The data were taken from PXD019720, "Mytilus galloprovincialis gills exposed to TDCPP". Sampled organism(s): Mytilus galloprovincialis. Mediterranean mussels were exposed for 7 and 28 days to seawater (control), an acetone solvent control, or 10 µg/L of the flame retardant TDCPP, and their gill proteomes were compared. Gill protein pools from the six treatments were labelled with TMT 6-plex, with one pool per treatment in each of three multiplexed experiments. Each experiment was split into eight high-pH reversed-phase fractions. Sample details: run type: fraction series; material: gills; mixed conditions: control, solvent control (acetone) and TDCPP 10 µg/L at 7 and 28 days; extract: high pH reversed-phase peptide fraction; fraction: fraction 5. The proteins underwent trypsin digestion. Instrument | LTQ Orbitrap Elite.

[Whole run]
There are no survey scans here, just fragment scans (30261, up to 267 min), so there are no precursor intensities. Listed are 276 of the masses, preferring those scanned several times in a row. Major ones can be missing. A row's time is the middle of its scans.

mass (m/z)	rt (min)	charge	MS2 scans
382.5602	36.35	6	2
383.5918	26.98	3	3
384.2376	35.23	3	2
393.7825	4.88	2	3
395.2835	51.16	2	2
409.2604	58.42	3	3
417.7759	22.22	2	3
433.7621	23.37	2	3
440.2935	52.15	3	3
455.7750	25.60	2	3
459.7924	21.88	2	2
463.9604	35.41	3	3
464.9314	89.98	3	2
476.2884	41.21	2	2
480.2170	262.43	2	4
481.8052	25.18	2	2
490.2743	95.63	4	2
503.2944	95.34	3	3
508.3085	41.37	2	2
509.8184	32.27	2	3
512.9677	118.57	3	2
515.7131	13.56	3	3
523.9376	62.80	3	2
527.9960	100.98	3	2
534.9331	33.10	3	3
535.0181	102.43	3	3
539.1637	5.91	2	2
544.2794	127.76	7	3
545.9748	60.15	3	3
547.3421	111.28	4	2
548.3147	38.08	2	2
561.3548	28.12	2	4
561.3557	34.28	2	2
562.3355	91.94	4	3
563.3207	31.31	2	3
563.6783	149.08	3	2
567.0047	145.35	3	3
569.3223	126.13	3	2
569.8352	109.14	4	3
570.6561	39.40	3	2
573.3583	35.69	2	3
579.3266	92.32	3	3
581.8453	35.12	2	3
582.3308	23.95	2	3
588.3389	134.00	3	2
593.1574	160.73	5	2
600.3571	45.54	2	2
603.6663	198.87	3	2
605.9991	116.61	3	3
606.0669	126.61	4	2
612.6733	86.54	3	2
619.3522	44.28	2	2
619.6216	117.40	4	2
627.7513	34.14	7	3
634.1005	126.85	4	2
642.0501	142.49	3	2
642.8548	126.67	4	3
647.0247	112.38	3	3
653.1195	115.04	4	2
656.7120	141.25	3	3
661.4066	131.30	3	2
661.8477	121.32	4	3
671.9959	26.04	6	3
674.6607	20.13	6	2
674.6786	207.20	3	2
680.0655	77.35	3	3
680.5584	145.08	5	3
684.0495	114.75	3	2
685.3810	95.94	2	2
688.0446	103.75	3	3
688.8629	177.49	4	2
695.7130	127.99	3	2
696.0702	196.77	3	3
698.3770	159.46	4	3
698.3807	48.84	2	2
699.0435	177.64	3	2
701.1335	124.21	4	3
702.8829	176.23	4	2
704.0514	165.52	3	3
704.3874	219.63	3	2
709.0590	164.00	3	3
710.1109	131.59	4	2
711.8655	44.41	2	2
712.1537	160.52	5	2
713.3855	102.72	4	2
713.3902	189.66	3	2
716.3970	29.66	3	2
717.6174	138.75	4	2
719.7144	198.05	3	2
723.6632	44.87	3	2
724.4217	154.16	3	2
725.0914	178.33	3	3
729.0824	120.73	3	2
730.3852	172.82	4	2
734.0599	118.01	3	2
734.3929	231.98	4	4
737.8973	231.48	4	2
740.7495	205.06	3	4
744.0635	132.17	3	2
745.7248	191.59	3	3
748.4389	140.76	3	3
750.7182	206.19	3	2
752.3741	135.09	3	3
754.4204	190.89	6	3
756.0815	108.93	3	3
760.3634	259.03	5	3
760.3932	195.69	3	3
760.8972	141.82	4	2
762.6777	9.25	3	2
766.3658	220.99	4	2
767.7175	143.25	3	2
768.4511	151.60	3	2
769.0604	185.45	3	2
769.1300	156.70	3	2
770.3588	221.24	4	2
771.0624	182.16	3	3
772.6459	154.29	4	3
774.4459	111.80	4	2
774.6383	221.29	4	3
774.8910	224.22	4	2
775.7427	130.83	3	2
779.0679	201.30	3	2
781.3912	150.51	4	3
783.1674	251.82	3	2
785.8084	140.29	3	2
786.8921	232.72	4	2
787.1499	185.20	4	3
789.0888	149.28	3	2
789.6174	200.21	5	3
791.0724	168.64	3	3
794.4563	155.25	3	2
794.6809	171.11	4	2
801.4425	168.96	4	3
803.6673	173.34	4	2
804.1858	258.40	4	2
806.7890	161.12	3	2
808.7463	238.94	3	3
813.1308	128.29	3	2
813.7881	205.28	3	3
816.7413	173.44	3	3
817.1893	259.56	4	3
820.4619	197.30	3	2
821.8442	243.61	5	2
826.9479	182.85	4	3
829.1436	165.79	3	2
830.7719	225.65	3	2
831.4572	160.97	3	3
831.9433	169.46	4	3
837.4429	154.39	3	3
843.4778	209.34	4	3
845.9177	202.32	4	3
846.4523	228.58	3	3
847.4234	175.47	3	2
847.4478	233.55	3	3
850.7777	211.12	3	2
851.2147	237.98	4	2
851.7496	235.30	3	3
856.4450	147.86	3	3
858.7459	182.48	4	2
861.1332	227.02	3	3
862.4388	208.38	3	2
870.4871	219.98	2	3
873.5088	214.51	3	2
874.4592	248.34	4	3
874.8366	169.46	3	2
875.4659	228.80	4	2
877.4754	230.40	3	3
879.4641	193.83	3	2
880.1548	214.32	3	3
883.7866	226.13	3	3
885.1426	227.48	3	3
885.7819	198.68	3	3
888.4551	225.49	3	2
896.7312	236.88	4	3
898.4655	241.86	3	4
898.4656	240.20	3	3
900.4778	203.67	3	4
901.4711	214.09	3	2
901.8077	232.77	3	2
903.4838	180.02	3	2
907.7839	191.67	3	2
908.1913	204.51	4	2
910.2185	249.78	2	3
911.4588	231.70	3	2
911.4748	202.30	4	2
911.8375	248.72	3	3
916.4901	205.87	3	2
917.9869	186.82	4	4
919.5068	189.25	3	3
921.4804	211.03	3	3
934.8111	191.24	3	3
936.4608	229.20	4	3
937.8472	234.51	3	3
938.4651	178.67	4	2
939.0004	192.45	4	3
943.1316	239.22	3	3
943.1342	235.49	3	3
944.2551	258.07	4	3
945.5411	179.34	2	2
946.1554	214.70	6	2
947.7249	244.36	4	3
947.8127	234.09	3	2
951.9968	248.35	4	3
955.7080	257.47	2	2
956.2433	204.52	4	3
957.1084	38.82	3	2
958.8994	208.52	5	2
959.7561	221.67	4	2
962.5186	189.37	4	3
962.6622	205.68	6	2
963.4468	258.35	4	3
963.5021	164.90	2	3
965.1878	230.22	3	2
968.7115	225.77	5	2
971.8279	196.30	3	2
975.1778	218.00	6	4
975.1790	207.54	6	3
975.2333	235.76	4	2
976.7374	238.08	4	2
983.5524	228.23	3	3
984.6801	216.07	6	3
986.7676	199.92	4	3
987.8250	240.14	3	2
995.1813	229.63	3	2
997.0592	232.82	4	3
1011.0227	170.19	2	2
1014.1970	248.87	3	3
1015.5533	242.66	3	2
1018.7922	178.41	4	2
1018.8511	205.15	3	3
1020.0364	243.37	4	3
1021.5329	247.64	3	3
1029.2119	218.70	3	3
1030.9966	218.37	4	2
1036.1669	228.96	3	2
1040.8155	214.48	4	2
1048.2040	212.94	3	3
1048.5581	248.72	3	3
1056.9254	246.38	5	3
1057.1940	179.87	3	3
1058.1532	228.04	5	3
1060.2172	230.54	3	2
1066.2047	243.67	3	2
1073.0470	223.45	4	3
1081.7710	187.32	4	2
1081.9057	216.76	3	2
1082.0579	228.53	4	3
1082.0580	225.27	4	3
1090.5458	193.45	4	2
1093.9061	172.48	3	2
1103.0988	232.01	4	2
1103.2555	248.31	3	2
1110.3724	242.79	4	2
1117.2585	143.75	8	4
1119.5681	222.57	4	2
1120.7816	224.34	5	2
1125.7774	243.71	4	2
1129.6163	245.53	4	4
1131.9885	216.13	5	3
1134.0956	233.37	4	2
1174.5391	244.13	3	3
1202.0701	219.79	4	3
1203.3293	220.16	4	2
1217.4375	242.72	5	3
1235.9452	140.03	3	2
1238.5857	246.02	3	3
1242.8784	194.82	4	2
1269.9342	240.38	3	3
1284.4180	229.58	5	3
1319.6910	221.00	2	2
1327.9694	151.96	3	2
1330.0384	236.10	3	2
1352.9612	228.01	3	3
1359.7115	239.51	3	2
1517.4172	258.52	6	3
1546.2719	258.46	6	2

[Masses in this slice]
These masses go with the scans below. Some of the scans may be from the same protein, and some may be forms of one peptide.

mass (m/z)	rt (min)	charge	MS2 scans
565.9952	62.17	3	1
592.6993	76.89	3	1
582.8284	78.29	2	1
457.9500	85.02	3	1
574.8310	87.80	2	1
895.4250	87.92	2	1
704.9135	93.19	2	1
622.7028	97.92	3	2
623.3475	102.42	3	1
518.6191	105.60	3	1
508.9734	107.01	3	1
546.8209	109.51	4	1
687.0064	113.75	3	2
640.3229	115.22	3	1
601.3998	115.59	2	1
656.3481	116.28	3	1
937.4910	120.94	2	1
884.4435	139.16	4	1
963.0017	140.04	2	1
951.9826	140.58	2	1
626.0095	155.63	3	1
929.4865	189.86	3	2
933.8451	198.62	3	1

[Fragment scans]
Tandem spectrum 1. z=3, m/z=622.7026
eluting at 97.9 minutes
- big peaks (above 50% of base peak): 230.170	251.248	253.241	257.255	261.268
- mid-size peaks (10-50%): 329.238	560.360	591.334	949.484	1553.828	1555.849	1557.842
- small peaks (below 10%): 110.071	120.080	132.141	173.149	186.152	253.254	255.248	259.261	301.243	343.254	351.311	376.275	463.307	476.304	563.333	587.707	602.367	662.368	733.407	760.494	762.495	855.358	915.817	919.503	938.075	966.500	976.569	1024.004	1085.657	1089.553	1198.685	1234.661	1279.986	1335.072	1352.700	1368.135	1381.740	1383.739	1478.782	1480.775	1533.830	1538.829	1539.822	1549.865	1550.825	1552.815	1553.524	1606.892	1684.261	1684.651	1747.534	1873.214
Top candidate: (+229.16)-VFDAATDK(+229.16)PSK(+229.16) (confident, 99%)
Peak labels:
imm(F): 120.080
whole tag: 230.170
a1: 301.243
b1: 329.238
y1: 376.275
y2: 463.307
b2: 476.304
y3: 560.360
a3: 563.333
b3: 591.334
b4: 662.368
b5: 733.407
b7: 949.484

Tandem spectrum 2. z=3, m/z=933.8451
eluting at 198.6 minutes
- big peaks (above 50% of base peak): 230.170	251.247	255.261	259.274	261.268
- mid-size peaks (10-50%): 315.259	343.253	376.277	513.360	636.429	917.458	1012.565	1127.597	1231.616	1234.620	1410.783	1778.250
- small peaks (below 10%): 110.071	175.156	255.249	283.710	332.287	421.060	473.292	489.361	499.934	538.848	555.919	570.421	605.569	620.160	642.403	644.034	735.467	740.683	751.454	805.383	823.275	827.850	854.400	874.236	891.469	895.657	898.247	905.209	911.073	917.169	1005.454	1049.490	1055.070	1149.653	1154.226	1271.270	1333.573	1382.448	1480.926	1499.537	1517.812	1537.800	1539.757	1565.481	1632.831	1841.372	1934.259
Top candidate: (+229.16)-LVAEC(+57.02)DK(+229.16)DGLLDFNDFLK(+229.16) (confident, 99%)
Peak labels:
whole tag: 230.170
a1: 315.259
b1: 343.253
y1: 376.277
y2: 489.361
b3: 513.360
y3: 636.429
b4: 642.403
y4: 751.454
b6: 917.458
y6: 1012.565
y7: 1127.597
y10: 1410.783

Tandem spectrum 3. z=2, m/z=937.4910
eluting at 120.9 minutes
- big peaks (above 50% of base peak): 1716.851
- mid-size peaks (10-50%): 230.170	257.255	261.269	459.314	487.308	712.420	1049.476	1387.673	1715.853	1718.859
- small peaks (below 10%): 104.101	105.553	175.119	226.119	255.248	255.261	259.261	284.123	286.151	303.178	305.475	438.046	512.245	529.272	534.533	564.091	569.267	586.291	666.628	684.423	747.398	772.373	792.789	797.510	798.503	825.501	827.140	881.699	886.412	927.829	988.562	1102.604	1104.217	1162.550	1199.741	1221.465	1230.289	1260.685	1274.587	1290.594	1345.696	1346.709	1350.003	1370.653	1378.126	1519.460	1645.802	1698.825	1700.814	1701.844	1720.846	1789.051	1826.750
Top candidate: (+42.01)-SK(+229.16)PQIYGGWGPEQR (confident, 99%)
Peak labels:
y1: 175.119
whole tag: 230.170
int(GPE): 284.123
y2-NH3: 286.151
y2: 303.178
a2: 459.314
b2: 487.308
y4-NH3: 512.245
y4: 529.272
y5-NH3: 569.267
y5: 586.291
a4: 684.423
b4: 712.420
y6: 772.373
a5: 797.510
b5: 825.501
y8: 886.412
b6: 988.562
y9: 1049.476
b8: 1102.604
y10: 1162.550
b10: 1345.696
b10 isotope: 1346.709
y12-NH3: 1370.653
y12: 1387.673

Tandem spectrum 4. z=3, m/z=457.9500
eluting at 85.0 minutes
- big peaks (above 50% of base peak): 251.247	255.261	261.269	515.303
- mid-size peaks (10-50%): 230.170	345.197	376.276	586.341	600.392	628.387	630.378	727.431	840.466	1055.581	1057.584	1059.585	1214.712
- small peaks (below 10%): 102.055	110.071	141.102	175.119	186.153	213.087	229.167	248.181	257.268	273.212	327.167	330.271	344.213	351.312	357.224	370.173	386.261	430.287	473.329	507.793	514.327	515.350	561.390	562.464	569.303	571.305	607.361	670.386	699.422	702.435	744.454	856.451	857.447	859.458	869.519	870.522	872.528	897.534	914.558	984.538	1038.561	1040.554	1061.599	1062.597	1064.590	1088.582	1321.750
Top candidate: (+229.16)-DLGLPDRK(+229.16) (confident, 99%)
Peak labels:
whole tag: 230.170
b1: 345.197
y1: 376.276
a2: 430.287
y7^2: 514.327
b3: 515.303
y2-NH3: 515.350
a4: 600.392
b4: 628.387
y3-NH3: 630.378
y4-NH3: 727.431
y4: 744.454
b6: 840.466
y6-NH3: 897.534
y6: 914.558

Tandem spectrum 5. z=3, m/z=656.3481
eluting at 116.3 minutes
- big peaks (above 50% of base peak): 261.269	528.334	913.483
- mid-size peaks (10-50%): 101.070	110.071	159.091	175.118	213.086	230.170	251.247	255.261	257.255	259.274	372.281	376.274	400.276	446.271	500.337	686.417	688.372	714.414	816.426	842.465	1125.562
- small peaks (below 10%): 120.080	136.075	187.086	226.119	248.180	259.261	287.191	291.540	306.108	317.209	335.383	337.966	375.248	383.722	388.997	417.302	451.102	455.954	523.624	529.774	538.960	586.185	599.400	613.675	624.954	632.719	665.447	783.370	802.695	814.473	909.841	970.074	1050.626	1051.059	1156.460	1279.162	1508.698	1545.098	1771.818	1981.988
Top candidate: (+229.16)-GIQWQPDPQNQSIAR (confident, 99%)
Peak labels:
imm(Q): 101.070
imm(W): 159.091
y1: 175.118
int(PD): 213.086
int(QP): 226.119
whole tag: 230.170
b1: 287.191
a2: 372.281
b2: 400.276
y4: 446.271
a3: 500.337
b3: 528.334
a4: 686.417
y6: 688.372
b4: 714.414
a5: 814.473
y7: 816.426
b5: 842.465
y8: 913.483
y10: 1125.562

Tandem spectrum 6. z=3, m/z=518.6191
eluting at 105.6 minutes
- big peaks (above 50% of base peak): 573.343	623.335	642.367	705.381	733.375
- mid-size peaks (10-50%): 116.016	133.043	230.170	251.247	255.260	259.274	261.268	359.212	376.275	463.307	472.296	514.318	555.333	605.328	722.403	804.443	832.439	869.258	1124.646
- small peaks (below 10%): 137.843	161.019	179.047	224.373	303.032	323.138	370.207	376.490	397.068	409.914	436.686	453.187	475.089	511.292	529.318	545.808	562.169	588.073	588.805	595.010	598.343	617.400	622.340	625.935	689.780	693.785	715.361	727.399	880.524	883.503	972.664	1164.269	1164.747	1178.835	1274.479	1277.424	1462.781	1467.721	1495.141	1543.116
Top candidate: (+229.16)-ELTC(+57.02)VVC(+57.02)SK(+229.16) (confident, 98%)
Peak labels:
imm(C(cam)): 133.043
whole tag: 230.170
b1: 359.212
y1: 376.275
y2: 463.307
b2: 472.296
b3-H2O: 555.333
b3: 573.343
y3-H2O: 605.328
y3: 623.335
y4-NH3: 705.381
b4-H2O: 715.361
y4: 722.403
b4: 733.375
y5-NH3: 804.443
b5: 832.439

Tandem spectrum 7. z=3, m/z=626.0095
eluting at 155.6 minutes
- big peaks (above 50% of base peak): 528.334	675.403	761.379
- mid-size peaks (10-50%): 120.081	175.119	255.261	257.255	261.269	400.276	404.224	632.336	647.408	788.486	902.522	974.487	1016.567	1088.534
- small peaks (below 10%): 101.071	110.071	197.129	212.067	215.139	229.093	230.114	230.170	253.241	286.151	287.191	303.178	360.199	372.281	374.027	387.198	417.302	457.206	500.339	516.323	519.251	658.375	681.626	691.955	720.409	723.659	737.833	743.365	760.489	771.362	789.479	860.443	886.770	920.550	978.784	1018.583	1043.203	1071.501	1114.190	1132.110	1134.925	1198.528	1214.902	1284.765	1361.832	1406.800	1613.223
Top candidate: (+229.16)-GIQFLNNVELDTQR (confident, 99%)
Peak labels:
imm(Q): 101.071
imm(F): 120.081
y1: 175.119
int(NN): 229.093
int(TQ): 230.114
whole tag: 230.170
y2-NH3: 286.151
b1: 287.191
y2: 303.178
a2: 372.281
y3-NH3: 387.198
b2: 400.276
y3: 404.224
int(NNVE): 457.206
a3: 500.339
y4: 519.251
b3: 528.334
y5: 632.336
a4: 647.408
b4-NH3: 658.375
b4: 675.403
y6-H2O: 743.365
a5: 760.489
y6: 761.379
b5: 788.486
y7: 860.443
b6: 902.522
y8: 974.487
b7: 1016.567
y9-NH3: 1071.501
y9: 1088.534

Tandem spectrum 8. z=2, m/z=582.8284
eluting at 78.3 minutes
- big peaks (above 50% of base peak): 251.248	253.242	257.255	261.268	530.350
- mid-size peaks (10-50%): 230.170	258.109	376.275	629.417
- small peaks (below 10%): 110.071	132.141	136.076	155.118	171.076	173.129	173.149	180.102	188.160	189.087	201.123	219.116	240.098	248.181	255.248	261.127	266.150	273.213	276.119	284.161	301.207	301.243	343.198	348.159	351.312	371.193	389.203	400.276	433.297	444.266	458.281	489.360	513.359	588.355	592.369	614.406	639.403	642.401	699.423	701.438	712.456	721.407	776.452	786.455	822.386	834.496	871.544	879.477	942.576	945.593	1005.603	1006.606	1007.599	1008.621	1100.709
Top candidate: STSLM(+15.99)VPGK(+229.16) (confident, 99%)
Peak labels:
b2-H2O: 171.076
b2: 189.087
whole tag: 230.170
b3-H2O: 258.109
b3: 276.119
int(SLM(+15.99)): 348.159
b4-H2O: 371.193
y1: 376.275
b4: 389.203
y2: 433.297
y3: 530.350
y4: 629.417
y5-CH4SO: 712.456
y5: 776.452

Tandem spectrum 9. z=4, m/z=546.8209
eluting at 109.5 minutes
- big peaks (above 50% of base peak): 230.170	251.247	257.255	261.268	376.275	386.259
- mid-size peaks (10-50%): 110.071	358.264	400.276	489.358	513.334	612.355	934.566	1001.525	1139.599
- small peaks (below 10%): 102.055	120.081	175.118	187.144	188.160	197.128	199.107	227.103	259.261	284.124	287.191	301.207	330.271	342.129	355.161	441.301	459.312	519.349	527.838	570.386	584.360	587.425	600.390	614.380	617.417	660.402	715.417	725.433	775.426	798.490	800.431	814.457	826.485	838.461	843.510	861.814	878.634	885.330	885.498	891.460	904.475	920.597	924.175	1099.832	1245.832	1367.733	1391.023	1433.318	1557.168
Top candidate: (+229.16)-GVPELTK(+229.16)PEDFHK(+229.16) (confident, 99%)
Peak labels:
imm(E): 102.055
imm(H): 110.071
imm(F): 120.081
whole tag: 230.170
b1: 287.191
int(PED): 342.129
a2: 358.264
y1: 376.275
b2: 386.259
y2: 513.334
a4: 584.360
b4: 612.355
y3: 660.402
b5: 725.433
y4: 775.426
a6: 798.490
b6: 826.485
y5: 904.475
y6: 1001.525

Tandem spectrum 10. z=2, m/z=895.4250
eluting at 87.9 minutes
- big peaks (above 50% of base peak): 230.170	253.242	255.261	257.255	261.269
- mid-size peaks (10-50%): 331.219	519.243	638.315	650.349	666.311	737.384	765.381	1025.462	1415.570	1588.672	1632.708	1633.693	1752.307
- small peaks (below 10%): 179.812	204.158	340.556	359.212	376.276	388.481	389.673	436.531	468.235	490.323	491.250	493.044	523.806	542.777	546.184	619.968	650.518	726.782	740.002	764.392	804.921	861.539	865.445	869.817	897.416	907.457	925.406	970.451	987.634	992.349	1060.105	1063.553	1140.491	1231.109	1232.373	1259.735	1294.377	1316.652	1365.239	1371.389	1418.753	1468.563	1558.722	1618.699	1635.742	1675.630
Top candidate: (+229.16)-EC(+57.02)FVC(+57.02)TNC(+57.02)NK(+229.16) (confident, 99%)
Peak labels:
whole tag: 230.170
a1: 331.219
b1: 359.212
y1: 376.276
y2: 490.323
a2: 491.250
b2: 519.243
a3: 638.315
y3: 650.349
b3: 666.311
a4: 737.384
y4: 764.392
b4: 765.381
y5: 865.445
a5: 897.416
b5: 925.406
y6: 1025.462
b7: 1140.491

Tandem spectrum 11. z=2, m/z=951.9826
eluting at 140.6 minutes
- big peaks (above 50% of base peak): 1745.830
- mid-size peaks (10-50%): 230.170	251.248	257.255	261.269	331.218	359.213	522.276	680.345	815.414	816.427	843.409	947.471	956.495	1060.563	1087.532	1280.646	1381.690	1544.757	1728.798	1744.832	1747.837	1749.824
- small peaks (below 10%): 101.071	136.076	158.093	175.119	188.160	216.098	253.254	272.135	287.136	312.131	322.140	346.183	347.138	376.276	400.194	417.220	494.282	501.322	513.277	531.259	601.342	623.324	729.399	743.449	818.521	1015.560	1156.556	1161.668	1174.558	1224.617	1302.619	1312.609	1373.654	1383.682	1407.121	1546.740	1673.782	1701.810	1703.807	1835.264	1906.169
Top candidate: (+229.16)-EYTGYLMSQAIAGNR (confident, 99%)
Peak labels:
imm(Q): 101.071
imm(Y): 136.076
y1-NH3: 158.093
y1: 175.119
int(SQ): 216.098
whole tag: 230.170
y2-NH3: 272.135
int(SQA): 287.136
int(YTG): 322.140
a1: 331.218
y3: 346.183
int(MSQ): 347.138
b1: 359.213
y4-NH3: 400.194
y4: 417.220
a2: 494.282
y5-NH3: 513.277
b2: 522.276
y6: 601.342
b3: 623.324
b4: 680.345
y7: 729.399
a5: 815.414
y8: 816.427
b5: 843.409
y9: 947.471
b6: 956.495
y10: 1060.563
b7: 1087.532
b8-H2O: 1156.556
b8: 1174.558
y12: 1280.646
b9: 1302.619
b10: 1373.654
y13: 1381.690
y14: 1544.757

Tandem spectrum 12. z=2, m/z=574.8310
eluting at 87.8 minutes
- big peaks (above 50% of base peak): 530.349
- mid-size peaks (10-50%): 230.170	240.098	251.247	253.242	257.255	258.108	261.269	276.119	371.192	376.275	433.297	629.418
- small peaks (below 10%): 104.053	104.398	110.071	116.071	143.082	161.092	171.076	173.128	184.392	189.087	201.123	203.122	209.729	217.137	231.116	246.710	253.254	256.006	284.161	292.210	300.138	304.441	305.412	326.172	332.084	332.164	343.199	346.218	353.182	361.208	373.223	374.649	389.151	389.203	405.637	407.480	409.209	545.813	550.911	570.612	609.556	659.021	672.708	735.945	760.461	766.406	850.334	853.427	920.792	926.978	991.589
Relative to scan 8, this peptide measures about 15.99 Da lighter. Recurring here: scan 8's b2, b3, b4, y1, y2, y3 and y4. Moved by the same mass: scan 8's y5 to 760.461.
Top candidate: STSLMVPGK(+229.16) (confident, 99%)
Peak labels:
imm(M): 104.053
a2: 161.092
b2-H2O: 171.076
int(SL-CO): 173.128
b2: 189.087
int(SL): 201.123
int(MV-CO): 203.122
whole tag: 230.170
int(MV): 231.116
b3-H2O: 258.108
b3: 276.119
int(SLM): 332.164
a4: 361.208
b4-H2O: 371.192
y1: 376.275
b4: 389.203
y2: 433.297
y3: 530.349
y4: 629.418
y5: 760.461

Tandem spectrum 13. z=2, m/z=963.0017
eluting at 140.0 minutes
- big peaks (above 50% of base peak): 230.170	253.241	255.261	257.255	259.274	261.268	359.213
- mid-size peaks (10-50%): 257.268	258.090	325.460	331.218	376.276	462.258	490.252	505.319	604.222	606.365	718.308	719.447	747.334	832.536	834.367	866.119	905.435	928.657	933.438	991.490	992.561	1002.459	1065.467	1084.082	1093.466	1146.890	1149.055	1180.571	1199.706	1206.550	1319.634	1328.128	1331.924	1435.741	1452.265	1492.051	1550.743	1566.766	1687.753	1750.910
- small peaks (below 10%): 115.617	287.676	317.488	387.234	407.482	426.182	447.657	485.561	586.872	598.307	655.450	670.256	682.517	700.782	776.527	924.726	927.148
Top candidate: (+229.16)-EMPC(+57.02)SVC(+57.02)LITEK(+229.16) (confident, 99%)
Peak labels:
whole tag: 230.170
a1: 331.218
b1: 359.213
y1: 376.276
a2: 462.258
b2: 490.252
y2: 505.319
int(PC(+57.02)SVC(+57.02)): 604.222
y3: 606.365
y4: 719.447
b4: 747.334
y5: 832.536
b5: 834.367
a6: 905.435
b6: 933.438
y6: 992.561
a7: 1065.467
b7: 1093.466
b8: 1206.550
b9: 1319.634
y10: 1435.741

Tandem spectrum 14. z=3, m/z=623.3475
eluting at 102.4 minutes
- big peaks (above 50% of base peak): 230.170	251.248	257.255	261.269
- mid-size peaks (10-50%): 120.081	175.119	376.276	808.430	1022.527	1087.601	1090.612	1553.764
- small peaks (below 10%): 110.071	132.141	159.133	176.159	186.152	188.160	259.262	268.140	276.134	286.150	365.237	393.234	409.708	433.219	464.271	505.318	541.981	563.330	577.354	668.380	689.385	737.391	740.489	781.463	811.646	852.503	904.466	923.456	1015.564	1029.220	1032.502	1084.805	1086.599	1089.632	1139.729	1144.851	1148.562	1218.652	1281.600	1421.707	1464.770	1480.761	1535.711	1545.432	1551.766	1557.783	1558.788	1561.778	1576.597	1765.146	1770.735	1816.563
Top candidate: (+229.16)-K(+229.16)GSDVDASSLFQR (fairly confident, 90%)
Peak labels:
imm(F): 120.081
y1: 175.119
whole tag: 230.170
y2-NH3: 286.150
y3-NH3: 433.219
y4: 563.330
y6: 737.391
y7: 808.430
y8: 923.456
y9: 1022.527
y12: 1281.600

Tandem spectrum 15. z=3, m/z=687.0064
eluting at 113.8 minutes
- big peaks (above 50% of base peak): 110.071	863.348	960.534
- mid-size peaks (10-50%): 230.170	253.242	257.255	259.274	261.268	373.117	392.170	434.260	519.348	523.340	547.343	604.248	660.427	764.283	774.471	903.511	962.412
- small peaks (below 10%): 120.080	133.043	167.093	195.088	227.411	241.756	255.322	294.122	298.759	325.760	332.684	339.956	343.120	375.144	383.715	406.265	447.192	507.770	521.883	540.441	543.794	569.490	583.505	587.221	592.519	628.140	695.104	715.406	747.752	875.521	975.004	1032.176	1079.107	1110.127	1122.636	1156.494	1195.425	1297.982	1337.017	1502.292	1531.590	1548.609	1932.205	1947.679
Top candidate: (+229.16)-GFLLNEGHVVC(+57.02)PDC(+57.02)GR (confident, 99%)
Peak labels:
imm(H): 110.071
imm(F): 120.080
imm(C(cam)): 133.043
int(GH-CO): 167.093
int(GH): 195.088
whole tag: 230.170
int(C(+57.02)PD): 373.117
y3-NH3: 375.144
y3: 392.170
a2: 406.265
b2: 434.260
a3: 519.348
b3: 547.343
y5-NH3: 587.221
y5: 604.248
b4: 660.427
y6: 764.283
b5: 774.471
y7: 863.348
a6: 875.521
b6: 903.511
b7: 960.534
y8: 962.412
y10: 1156.494

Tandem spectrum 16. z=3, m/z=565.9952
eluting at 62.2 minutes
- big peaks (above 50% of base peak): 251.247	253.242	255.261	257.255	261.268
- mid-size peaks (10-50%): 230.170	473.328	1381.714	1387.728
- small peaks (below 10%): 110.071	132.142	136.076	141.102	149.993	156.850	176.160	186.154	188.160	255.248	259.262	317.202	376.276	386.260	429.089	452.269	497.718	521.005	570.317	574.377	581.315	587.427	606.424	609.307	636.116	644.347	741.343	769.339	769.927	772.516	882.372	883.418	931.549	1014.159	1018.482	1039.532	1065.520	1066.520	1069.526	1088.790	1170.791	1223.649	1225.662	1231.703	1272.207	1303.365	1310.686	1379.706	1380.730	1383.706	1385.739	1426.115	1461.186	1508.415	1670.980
Top candidate: (+229.16)-SYEC(+57.02)PK(+229.16)PK(+229.16) (fairly confident, 90%)
Peak labels:
imm(Y): 136.076
whole tag: 230.170
b1: 317.202
y1: 376.276
a2: 452.269
y2: 473.328
a3: 581.315
b3: 609.307
a4: 741.343
b4: 769.339
b6: 1223.649

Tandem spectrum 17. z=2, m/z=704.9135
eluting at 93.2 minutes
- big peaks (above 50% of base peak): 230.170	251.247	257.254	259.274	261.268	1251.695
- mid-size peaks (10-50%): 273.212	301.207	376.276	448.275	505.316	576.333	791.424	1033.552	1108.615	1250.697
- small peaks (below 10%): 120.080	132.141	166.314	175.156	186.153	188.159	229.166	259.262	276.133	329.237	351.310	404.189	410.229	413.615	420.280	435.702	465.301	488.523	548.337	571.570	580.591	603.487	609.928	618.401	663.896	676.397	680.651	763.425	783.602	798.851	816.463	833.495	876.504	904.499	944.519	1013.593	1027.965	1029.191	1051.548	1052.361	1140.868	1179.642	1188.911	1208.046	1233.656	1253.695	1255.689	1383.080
Top candidate: (+229.16)-AFQQSIEK(+229.16) (confident, 98%)
Peak labels:
imm(F): 120.080
whole tag: 230.170
a1: 273.212
b1: 301.207
y1: 376.276
int(FQQ): 404.189
a2: 420.280
b2: 448.275
y2: 505.316
a3: 548.337
b3: 576.333
y3: 618.401
a5: 763.425
b5: 791.424
y5-NH3: 816.463
y5: 833.495
b6: 904.499
y6-NH3: 944.519
b7: 1033.552
y7: 1108.615

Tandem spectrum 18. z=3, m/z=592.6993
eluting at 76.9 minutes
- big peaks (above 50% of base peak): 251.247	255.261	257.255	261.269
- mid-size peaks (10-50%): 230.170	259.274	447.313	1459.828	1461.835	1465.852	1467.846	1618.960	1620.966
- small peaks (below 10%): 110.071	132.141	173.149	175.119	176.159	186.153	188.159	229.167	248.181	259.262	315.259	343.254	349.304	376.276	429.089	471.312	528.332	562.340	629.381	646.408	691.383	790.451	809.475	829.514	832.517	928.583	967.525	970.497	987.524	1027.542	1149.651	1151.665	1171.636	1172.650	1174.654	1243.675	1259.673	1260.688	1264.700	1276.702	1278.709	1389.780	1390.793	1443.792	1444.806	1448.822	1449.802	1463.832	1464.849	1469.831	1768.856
Top candidate: (+229.16)-LQGTK(+229.16)VEDAK(+229.16) (fairly confident, 90%)
Peak labels:
whole tag: 230.170
a1: 315.259
b1: 343.254
y1: 376.276
y2: 447.313
b2: 471.312
b3: 528.332
y3: 562.340
b4: 629.381
y4: 691.383
y5: 790.451

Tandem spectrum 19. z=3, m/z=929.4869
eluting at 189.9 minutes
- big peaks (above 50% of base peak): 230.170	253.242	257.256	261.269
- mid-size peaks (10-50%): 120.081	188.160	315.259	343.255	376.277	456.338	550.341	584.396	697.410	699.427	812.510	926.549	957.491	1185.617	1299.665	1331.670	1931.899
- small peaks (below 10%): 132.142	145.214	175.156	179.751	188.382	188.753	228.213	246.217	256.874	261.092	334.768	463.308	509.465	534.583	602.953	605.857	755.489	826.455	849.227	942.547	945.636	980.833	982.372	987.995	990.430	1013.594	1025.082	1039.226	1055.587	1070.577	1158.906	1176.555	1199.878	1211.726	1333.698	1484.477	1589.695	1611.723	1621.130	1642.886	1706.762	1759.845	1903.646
Top candidate: (+229.16)-ILQDLNEEDRFNIMEFSSK(+229.16) (confident, 99%)
Peak labels:
imm(F): 120.081
whole tag: 230.170
a1: 315.259
b1: 343.255
y1: 376.277
b2: 456.338
y2: 463.308
y3: 550.341
b3: 584.396
y4: 697.410
b4: 699.427
b5: 812.510
y5: 826.455
b6: 926.549
y6: 957.491
b7: 1055.587
y7: 1070.577
b9: 1299.665

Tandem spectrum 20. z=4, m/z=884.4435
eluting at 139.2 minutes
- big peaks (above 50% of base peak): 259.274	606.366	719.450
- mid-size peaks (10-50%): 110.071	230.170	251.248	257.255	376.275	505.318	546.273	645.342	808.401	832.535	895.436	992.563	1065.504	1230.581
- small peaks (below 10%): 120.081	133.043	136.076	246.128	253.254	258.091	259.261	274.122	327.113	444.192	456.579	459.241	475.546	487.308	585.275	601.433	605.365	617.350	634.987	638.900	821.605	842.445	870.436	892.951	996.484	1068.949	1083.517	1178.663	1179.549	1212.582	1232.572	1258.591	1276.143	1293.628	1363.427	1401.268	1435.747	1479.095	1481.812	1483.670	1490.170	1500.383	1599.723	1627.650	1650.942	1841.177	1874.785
Against scan 13, this peptide measures about 1609.76 Da heavier. Shared peaks include that scan's y1, y2, y3, y4, y5, y6 and y10.
Top candidate: (+229.16)-DNSVYSTSFHDK(+229.16)EMPC(+57.02)SVC(+57.02)LITEK(+229.16) (confident, 99%)
Peak labels:
imm(H): 110.071
imm(F): 120.081
imm(C(cam)): 133.043
imm(Y): 136.076
whole tag: 230.170
int(C(+57.02)L-CO): 246.128
int(PC(+57.02)): 258.091
int(C(+57.02)L): 274.122
y1: 376.275
int(PC(+57.02)SV): 444.192
b2: 459.241
y2-H2O: 487.308
y2: 505.318
b3: 546.273
y3: 606.366
a4: 617.350
b4: 645.342
y4: 719.450
b5: 808.401
y5: 832.535
b6: 895.436
y6: 992.563
b7: 996.484
b8-H2O: 1065.504
b8: 1083.517
y8: 1178.663
b9-H2O: 1212.582
b9: 1230.581
y10: 1435.747

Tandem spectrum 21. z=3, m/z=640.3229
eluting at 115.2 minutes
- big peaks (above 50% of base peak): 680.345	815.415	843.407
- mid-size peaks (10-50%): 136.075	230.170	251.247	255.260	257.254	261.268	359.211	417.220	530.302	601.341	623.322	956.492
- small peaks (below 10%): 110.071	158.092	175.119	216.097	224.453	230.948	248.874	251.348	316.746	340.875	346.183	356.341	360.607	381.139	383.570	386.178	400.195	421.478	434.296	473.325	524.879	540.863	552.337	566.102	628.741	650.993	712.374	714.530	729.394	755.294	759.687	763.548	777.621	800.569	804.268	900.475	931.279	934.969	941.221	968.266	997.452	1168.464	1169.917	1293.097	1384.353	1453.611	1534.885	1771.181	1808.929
Compared with scan 11, the neutral mass is about 16.00 Da heavier. Shared peaks include scan 11's b4, b5, b6, y1, y3, y4, y6 and y7.
Top candidate: (+229.16)-EYTGYLM(+15.99)SQAIAGNR (confident, 99%)
Peak labels:
imm(Y): 136.075
y1-NH3: 158.092
y1: 175.119
int(SQ): 216.097
whole tag: 230.170
y3: 346.183
b1: 359.211
y4-NH3: 400.195
y4: 417.220
y5: 530.302
y6: 601.341
b3: 623.322
b4: 680.345
y7-NH3: 712.374
y7: 729.394
a5: 815.415
b5: 843.407
b6: 956.492

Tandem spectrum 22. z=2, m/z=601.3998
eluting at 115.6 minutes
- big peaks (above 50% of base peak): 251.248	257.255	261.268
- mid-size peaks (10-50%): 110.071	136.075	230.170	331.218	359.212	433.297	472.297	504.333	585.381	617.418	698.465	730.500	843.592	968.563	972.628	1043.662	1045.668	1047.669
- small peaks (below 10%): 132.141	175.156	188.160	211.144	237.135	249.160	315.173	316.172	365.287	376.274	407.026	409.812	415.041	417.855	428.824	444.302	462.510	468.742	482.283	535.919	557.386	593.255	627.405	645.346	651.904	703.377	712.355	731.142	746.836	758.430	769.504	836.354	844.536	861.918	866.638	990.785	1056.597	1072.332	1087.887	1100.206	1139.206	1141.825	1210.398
Top candidate: (+229.16)-ELIIAGK(+229.16) (confident, 98%)
Peak labels:
whole tag: 230.170
a1: 331.218
b1: 359.212
y1: 376.274
y2: 433.297
a2: 444.302
b2: 472.297
y3: 504.333
a3: 557.386
b3: 585.381
y4: 617.418
b4: 698.465
y5: 730.500
b5: 769.504
y6: 843.592

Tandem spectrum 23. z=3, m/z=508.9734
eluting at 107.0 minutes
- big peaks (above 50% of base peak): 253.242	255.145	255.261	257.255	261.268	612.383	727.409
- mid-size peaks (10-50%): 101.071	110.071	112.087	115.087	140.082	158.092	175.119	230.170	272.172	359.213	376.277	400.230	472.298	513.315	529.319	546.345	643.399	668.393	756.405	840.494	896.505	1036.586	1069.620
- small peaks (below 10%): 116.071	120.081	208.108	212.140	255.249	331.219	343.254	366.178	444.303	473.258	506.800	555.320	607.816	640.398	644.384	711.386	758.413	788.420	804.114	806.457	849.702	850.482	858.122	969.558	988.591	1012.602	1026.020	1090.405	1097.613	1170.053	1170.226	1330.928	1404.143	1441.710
Top candidate: (+229.16)-EIGRIDVLQPR (confident, 99%)
Peak labels:
imm(Q): 101.071
imm(R-NH3): 112.087
y1-NH3: 158.092
y1: 175.119
whole tag: 230.170
y2-NH3: 255.145
y2: 272.172
a1: 331.219
b1: 359.213
y3: 400.230
a2: 444.303
b2: 472.298
b7^2: 506.800
y4: 513.315
b3: 529.319
y5: 612.383
b4-NH3: 668.393
y6: 727.409
y7: 840.494
b6-NH3: 896.505
b7: 1012.602
y9-NH3: 1036.586

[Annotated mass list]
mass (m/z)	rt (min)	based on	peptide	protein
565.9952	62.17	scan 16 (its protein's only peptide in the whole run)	(+229.16)-SYEC(+57.02)PK(+229.16)PK(+229.16)	Spermatogenesis-associated protein 17 (A0A8B6H2Z9) (rests on one peptide)
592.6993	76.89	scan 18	(+229.16)-LQGTK(+229.16)VEDAK(+229.16)	Succinate--CoA ligase [ADP-forming] subunit beta, mitochondrial (A0A8B6DSZ3)
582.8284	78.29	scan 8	STSLM(+15.99)VPGK(+229.16)	Short-chain collagen C4-like (A0A8B6FC70)
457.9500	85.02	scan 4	(+229.16)-DLGLPDRK(+229.16)	Caspase 3/7-2 (F2XEX0)
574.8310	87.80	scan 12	STSLMVPGK(+229.16)	Short-chain collagen C4-like (A0A8B6FC70)
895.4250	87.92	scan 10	(+229.16)-EC(+57.02)FVC(+57.02)TNC(+57.02)NK(+229.16)	Uncharacterized protein (A0A8B6FV73)
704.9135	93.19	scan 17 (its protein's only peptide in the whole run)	(+229.16)-AFQQSIEK(+229.16)	Aminopeptidase (A0A8B6HNS1) (rests on one peptide)
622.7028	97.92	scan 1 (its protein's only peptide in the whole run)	(+229.16)-VFDAATDK(+229.16)PSK(+229.16)	Actin related protein 2/3 complex, subunit 3 (A0A8B6CW29) (rests on one peptide)
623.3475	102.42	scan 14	(+229.16)-K(+229.16)GSDVDASSLFQR	Caspase 3/7-2 (F2XEX0)
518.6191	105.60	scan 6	(+229.16)-ELTC(+57.02)VVC(+57.02)SK(+229.16)	Short-chain collagen C4-like (A0A8B6FC70)
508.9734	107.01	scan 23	(+229.16)-EIGRIDVLQPR	Short-chain collagen C4-like (A0A8B6FC70)
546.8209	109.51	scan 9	(+229.16)-GVPELTK(+229.16)PEDFHK(+229.16)	Uncharacterized protein (A0A8B6HEA1)
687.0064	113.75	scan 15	(+229.16)-GFLLNEGHVVC(+57.02)PDC(+57.02)GR	Uncharacterized protein (A0A8B6FV73)
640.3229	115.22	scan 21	(+229.16)-EYTGYLM(+15.99)SQAIAGNR	a variant or close relative of Short-chain collagen C4-like (A0A8B6FC70)
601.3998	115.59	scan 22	(+229.16)-ELIIAGK(+229.16)	Uncharacterized protein (A0A8B6HEA1)
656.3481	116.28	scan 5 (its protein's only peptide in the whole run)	(+229.16)-GIQWQPDPQNQSIAR	Forkhead box protein K (A0A8B6FRZ6) (rests on one peptide)
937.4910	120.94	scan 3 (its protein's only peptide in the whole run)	(+42.01)-SK(+229.16)PQIYGGWGPEQR	Cystatin domain-containing protein (A0A8B6CUI6) (rests on one peptide)
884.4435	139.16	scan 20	(+229.16)-DNSVYSTSFHDK(+229.16)EMPC(+57.02)SVC(+57.02)LITEK(+229.16)	Short-chain collagen C4-like (A0A8B6FC70)
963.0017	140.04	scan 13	(+229.16)-EMPC(+57.02)SVC(+57.02)LITEK(+229.16)	Short-chain collagen C4-like (A0A8B6FC70)
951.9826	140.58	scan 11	(+229.16)-EYTGYLMSQAIAGNR	a variant or close relative of Short-chain collagen C4-like (A0A8B6FC70)
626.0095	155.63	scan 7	(+229.16)-GIQFLNNVELDTQR	Uncharacterized protein (A0A8B6HEA1)
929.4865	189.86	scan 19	(+229.16)-ILQDLNEEDRFNIMEFSSK(+229.16)	Uncharacterized protein (A0A8B6HEA1)
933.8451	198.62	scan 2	(+229.16)-LVAEC(+57.02)DK(+229.16)DGLLDFNDFLK(+229.16)	Centrin-1 (A0A8B6H194)

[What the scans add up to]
- Scans 4 and 14: 2 peptides of Caspase 3/7-2 (F2XEX0). These scans cover residues 77-96 of its 313 residues.
- Scans 6, 8, 11, 12, 13, 20, 21 and 23: 6 peptides of Short-chain collagen C4-like (MGAL_10B013661, A0A8B6FC70) or of its close relatives.
- Scans 7, 9, 19 and 22: 4 peptides of Uncharacterized protein (MGAL_10B088817, A0A8B6HEA1). These scans cover residues 521-539, 580-593, 707-713 and 746-758 of its 1110 residues.
- Scans 10 and 15: 2 peptides of Uncharacterized protein (MGAL_10B031643, A0A8B6FV73). These scans cover residues 493-502 and 571-586 of its 587 residues.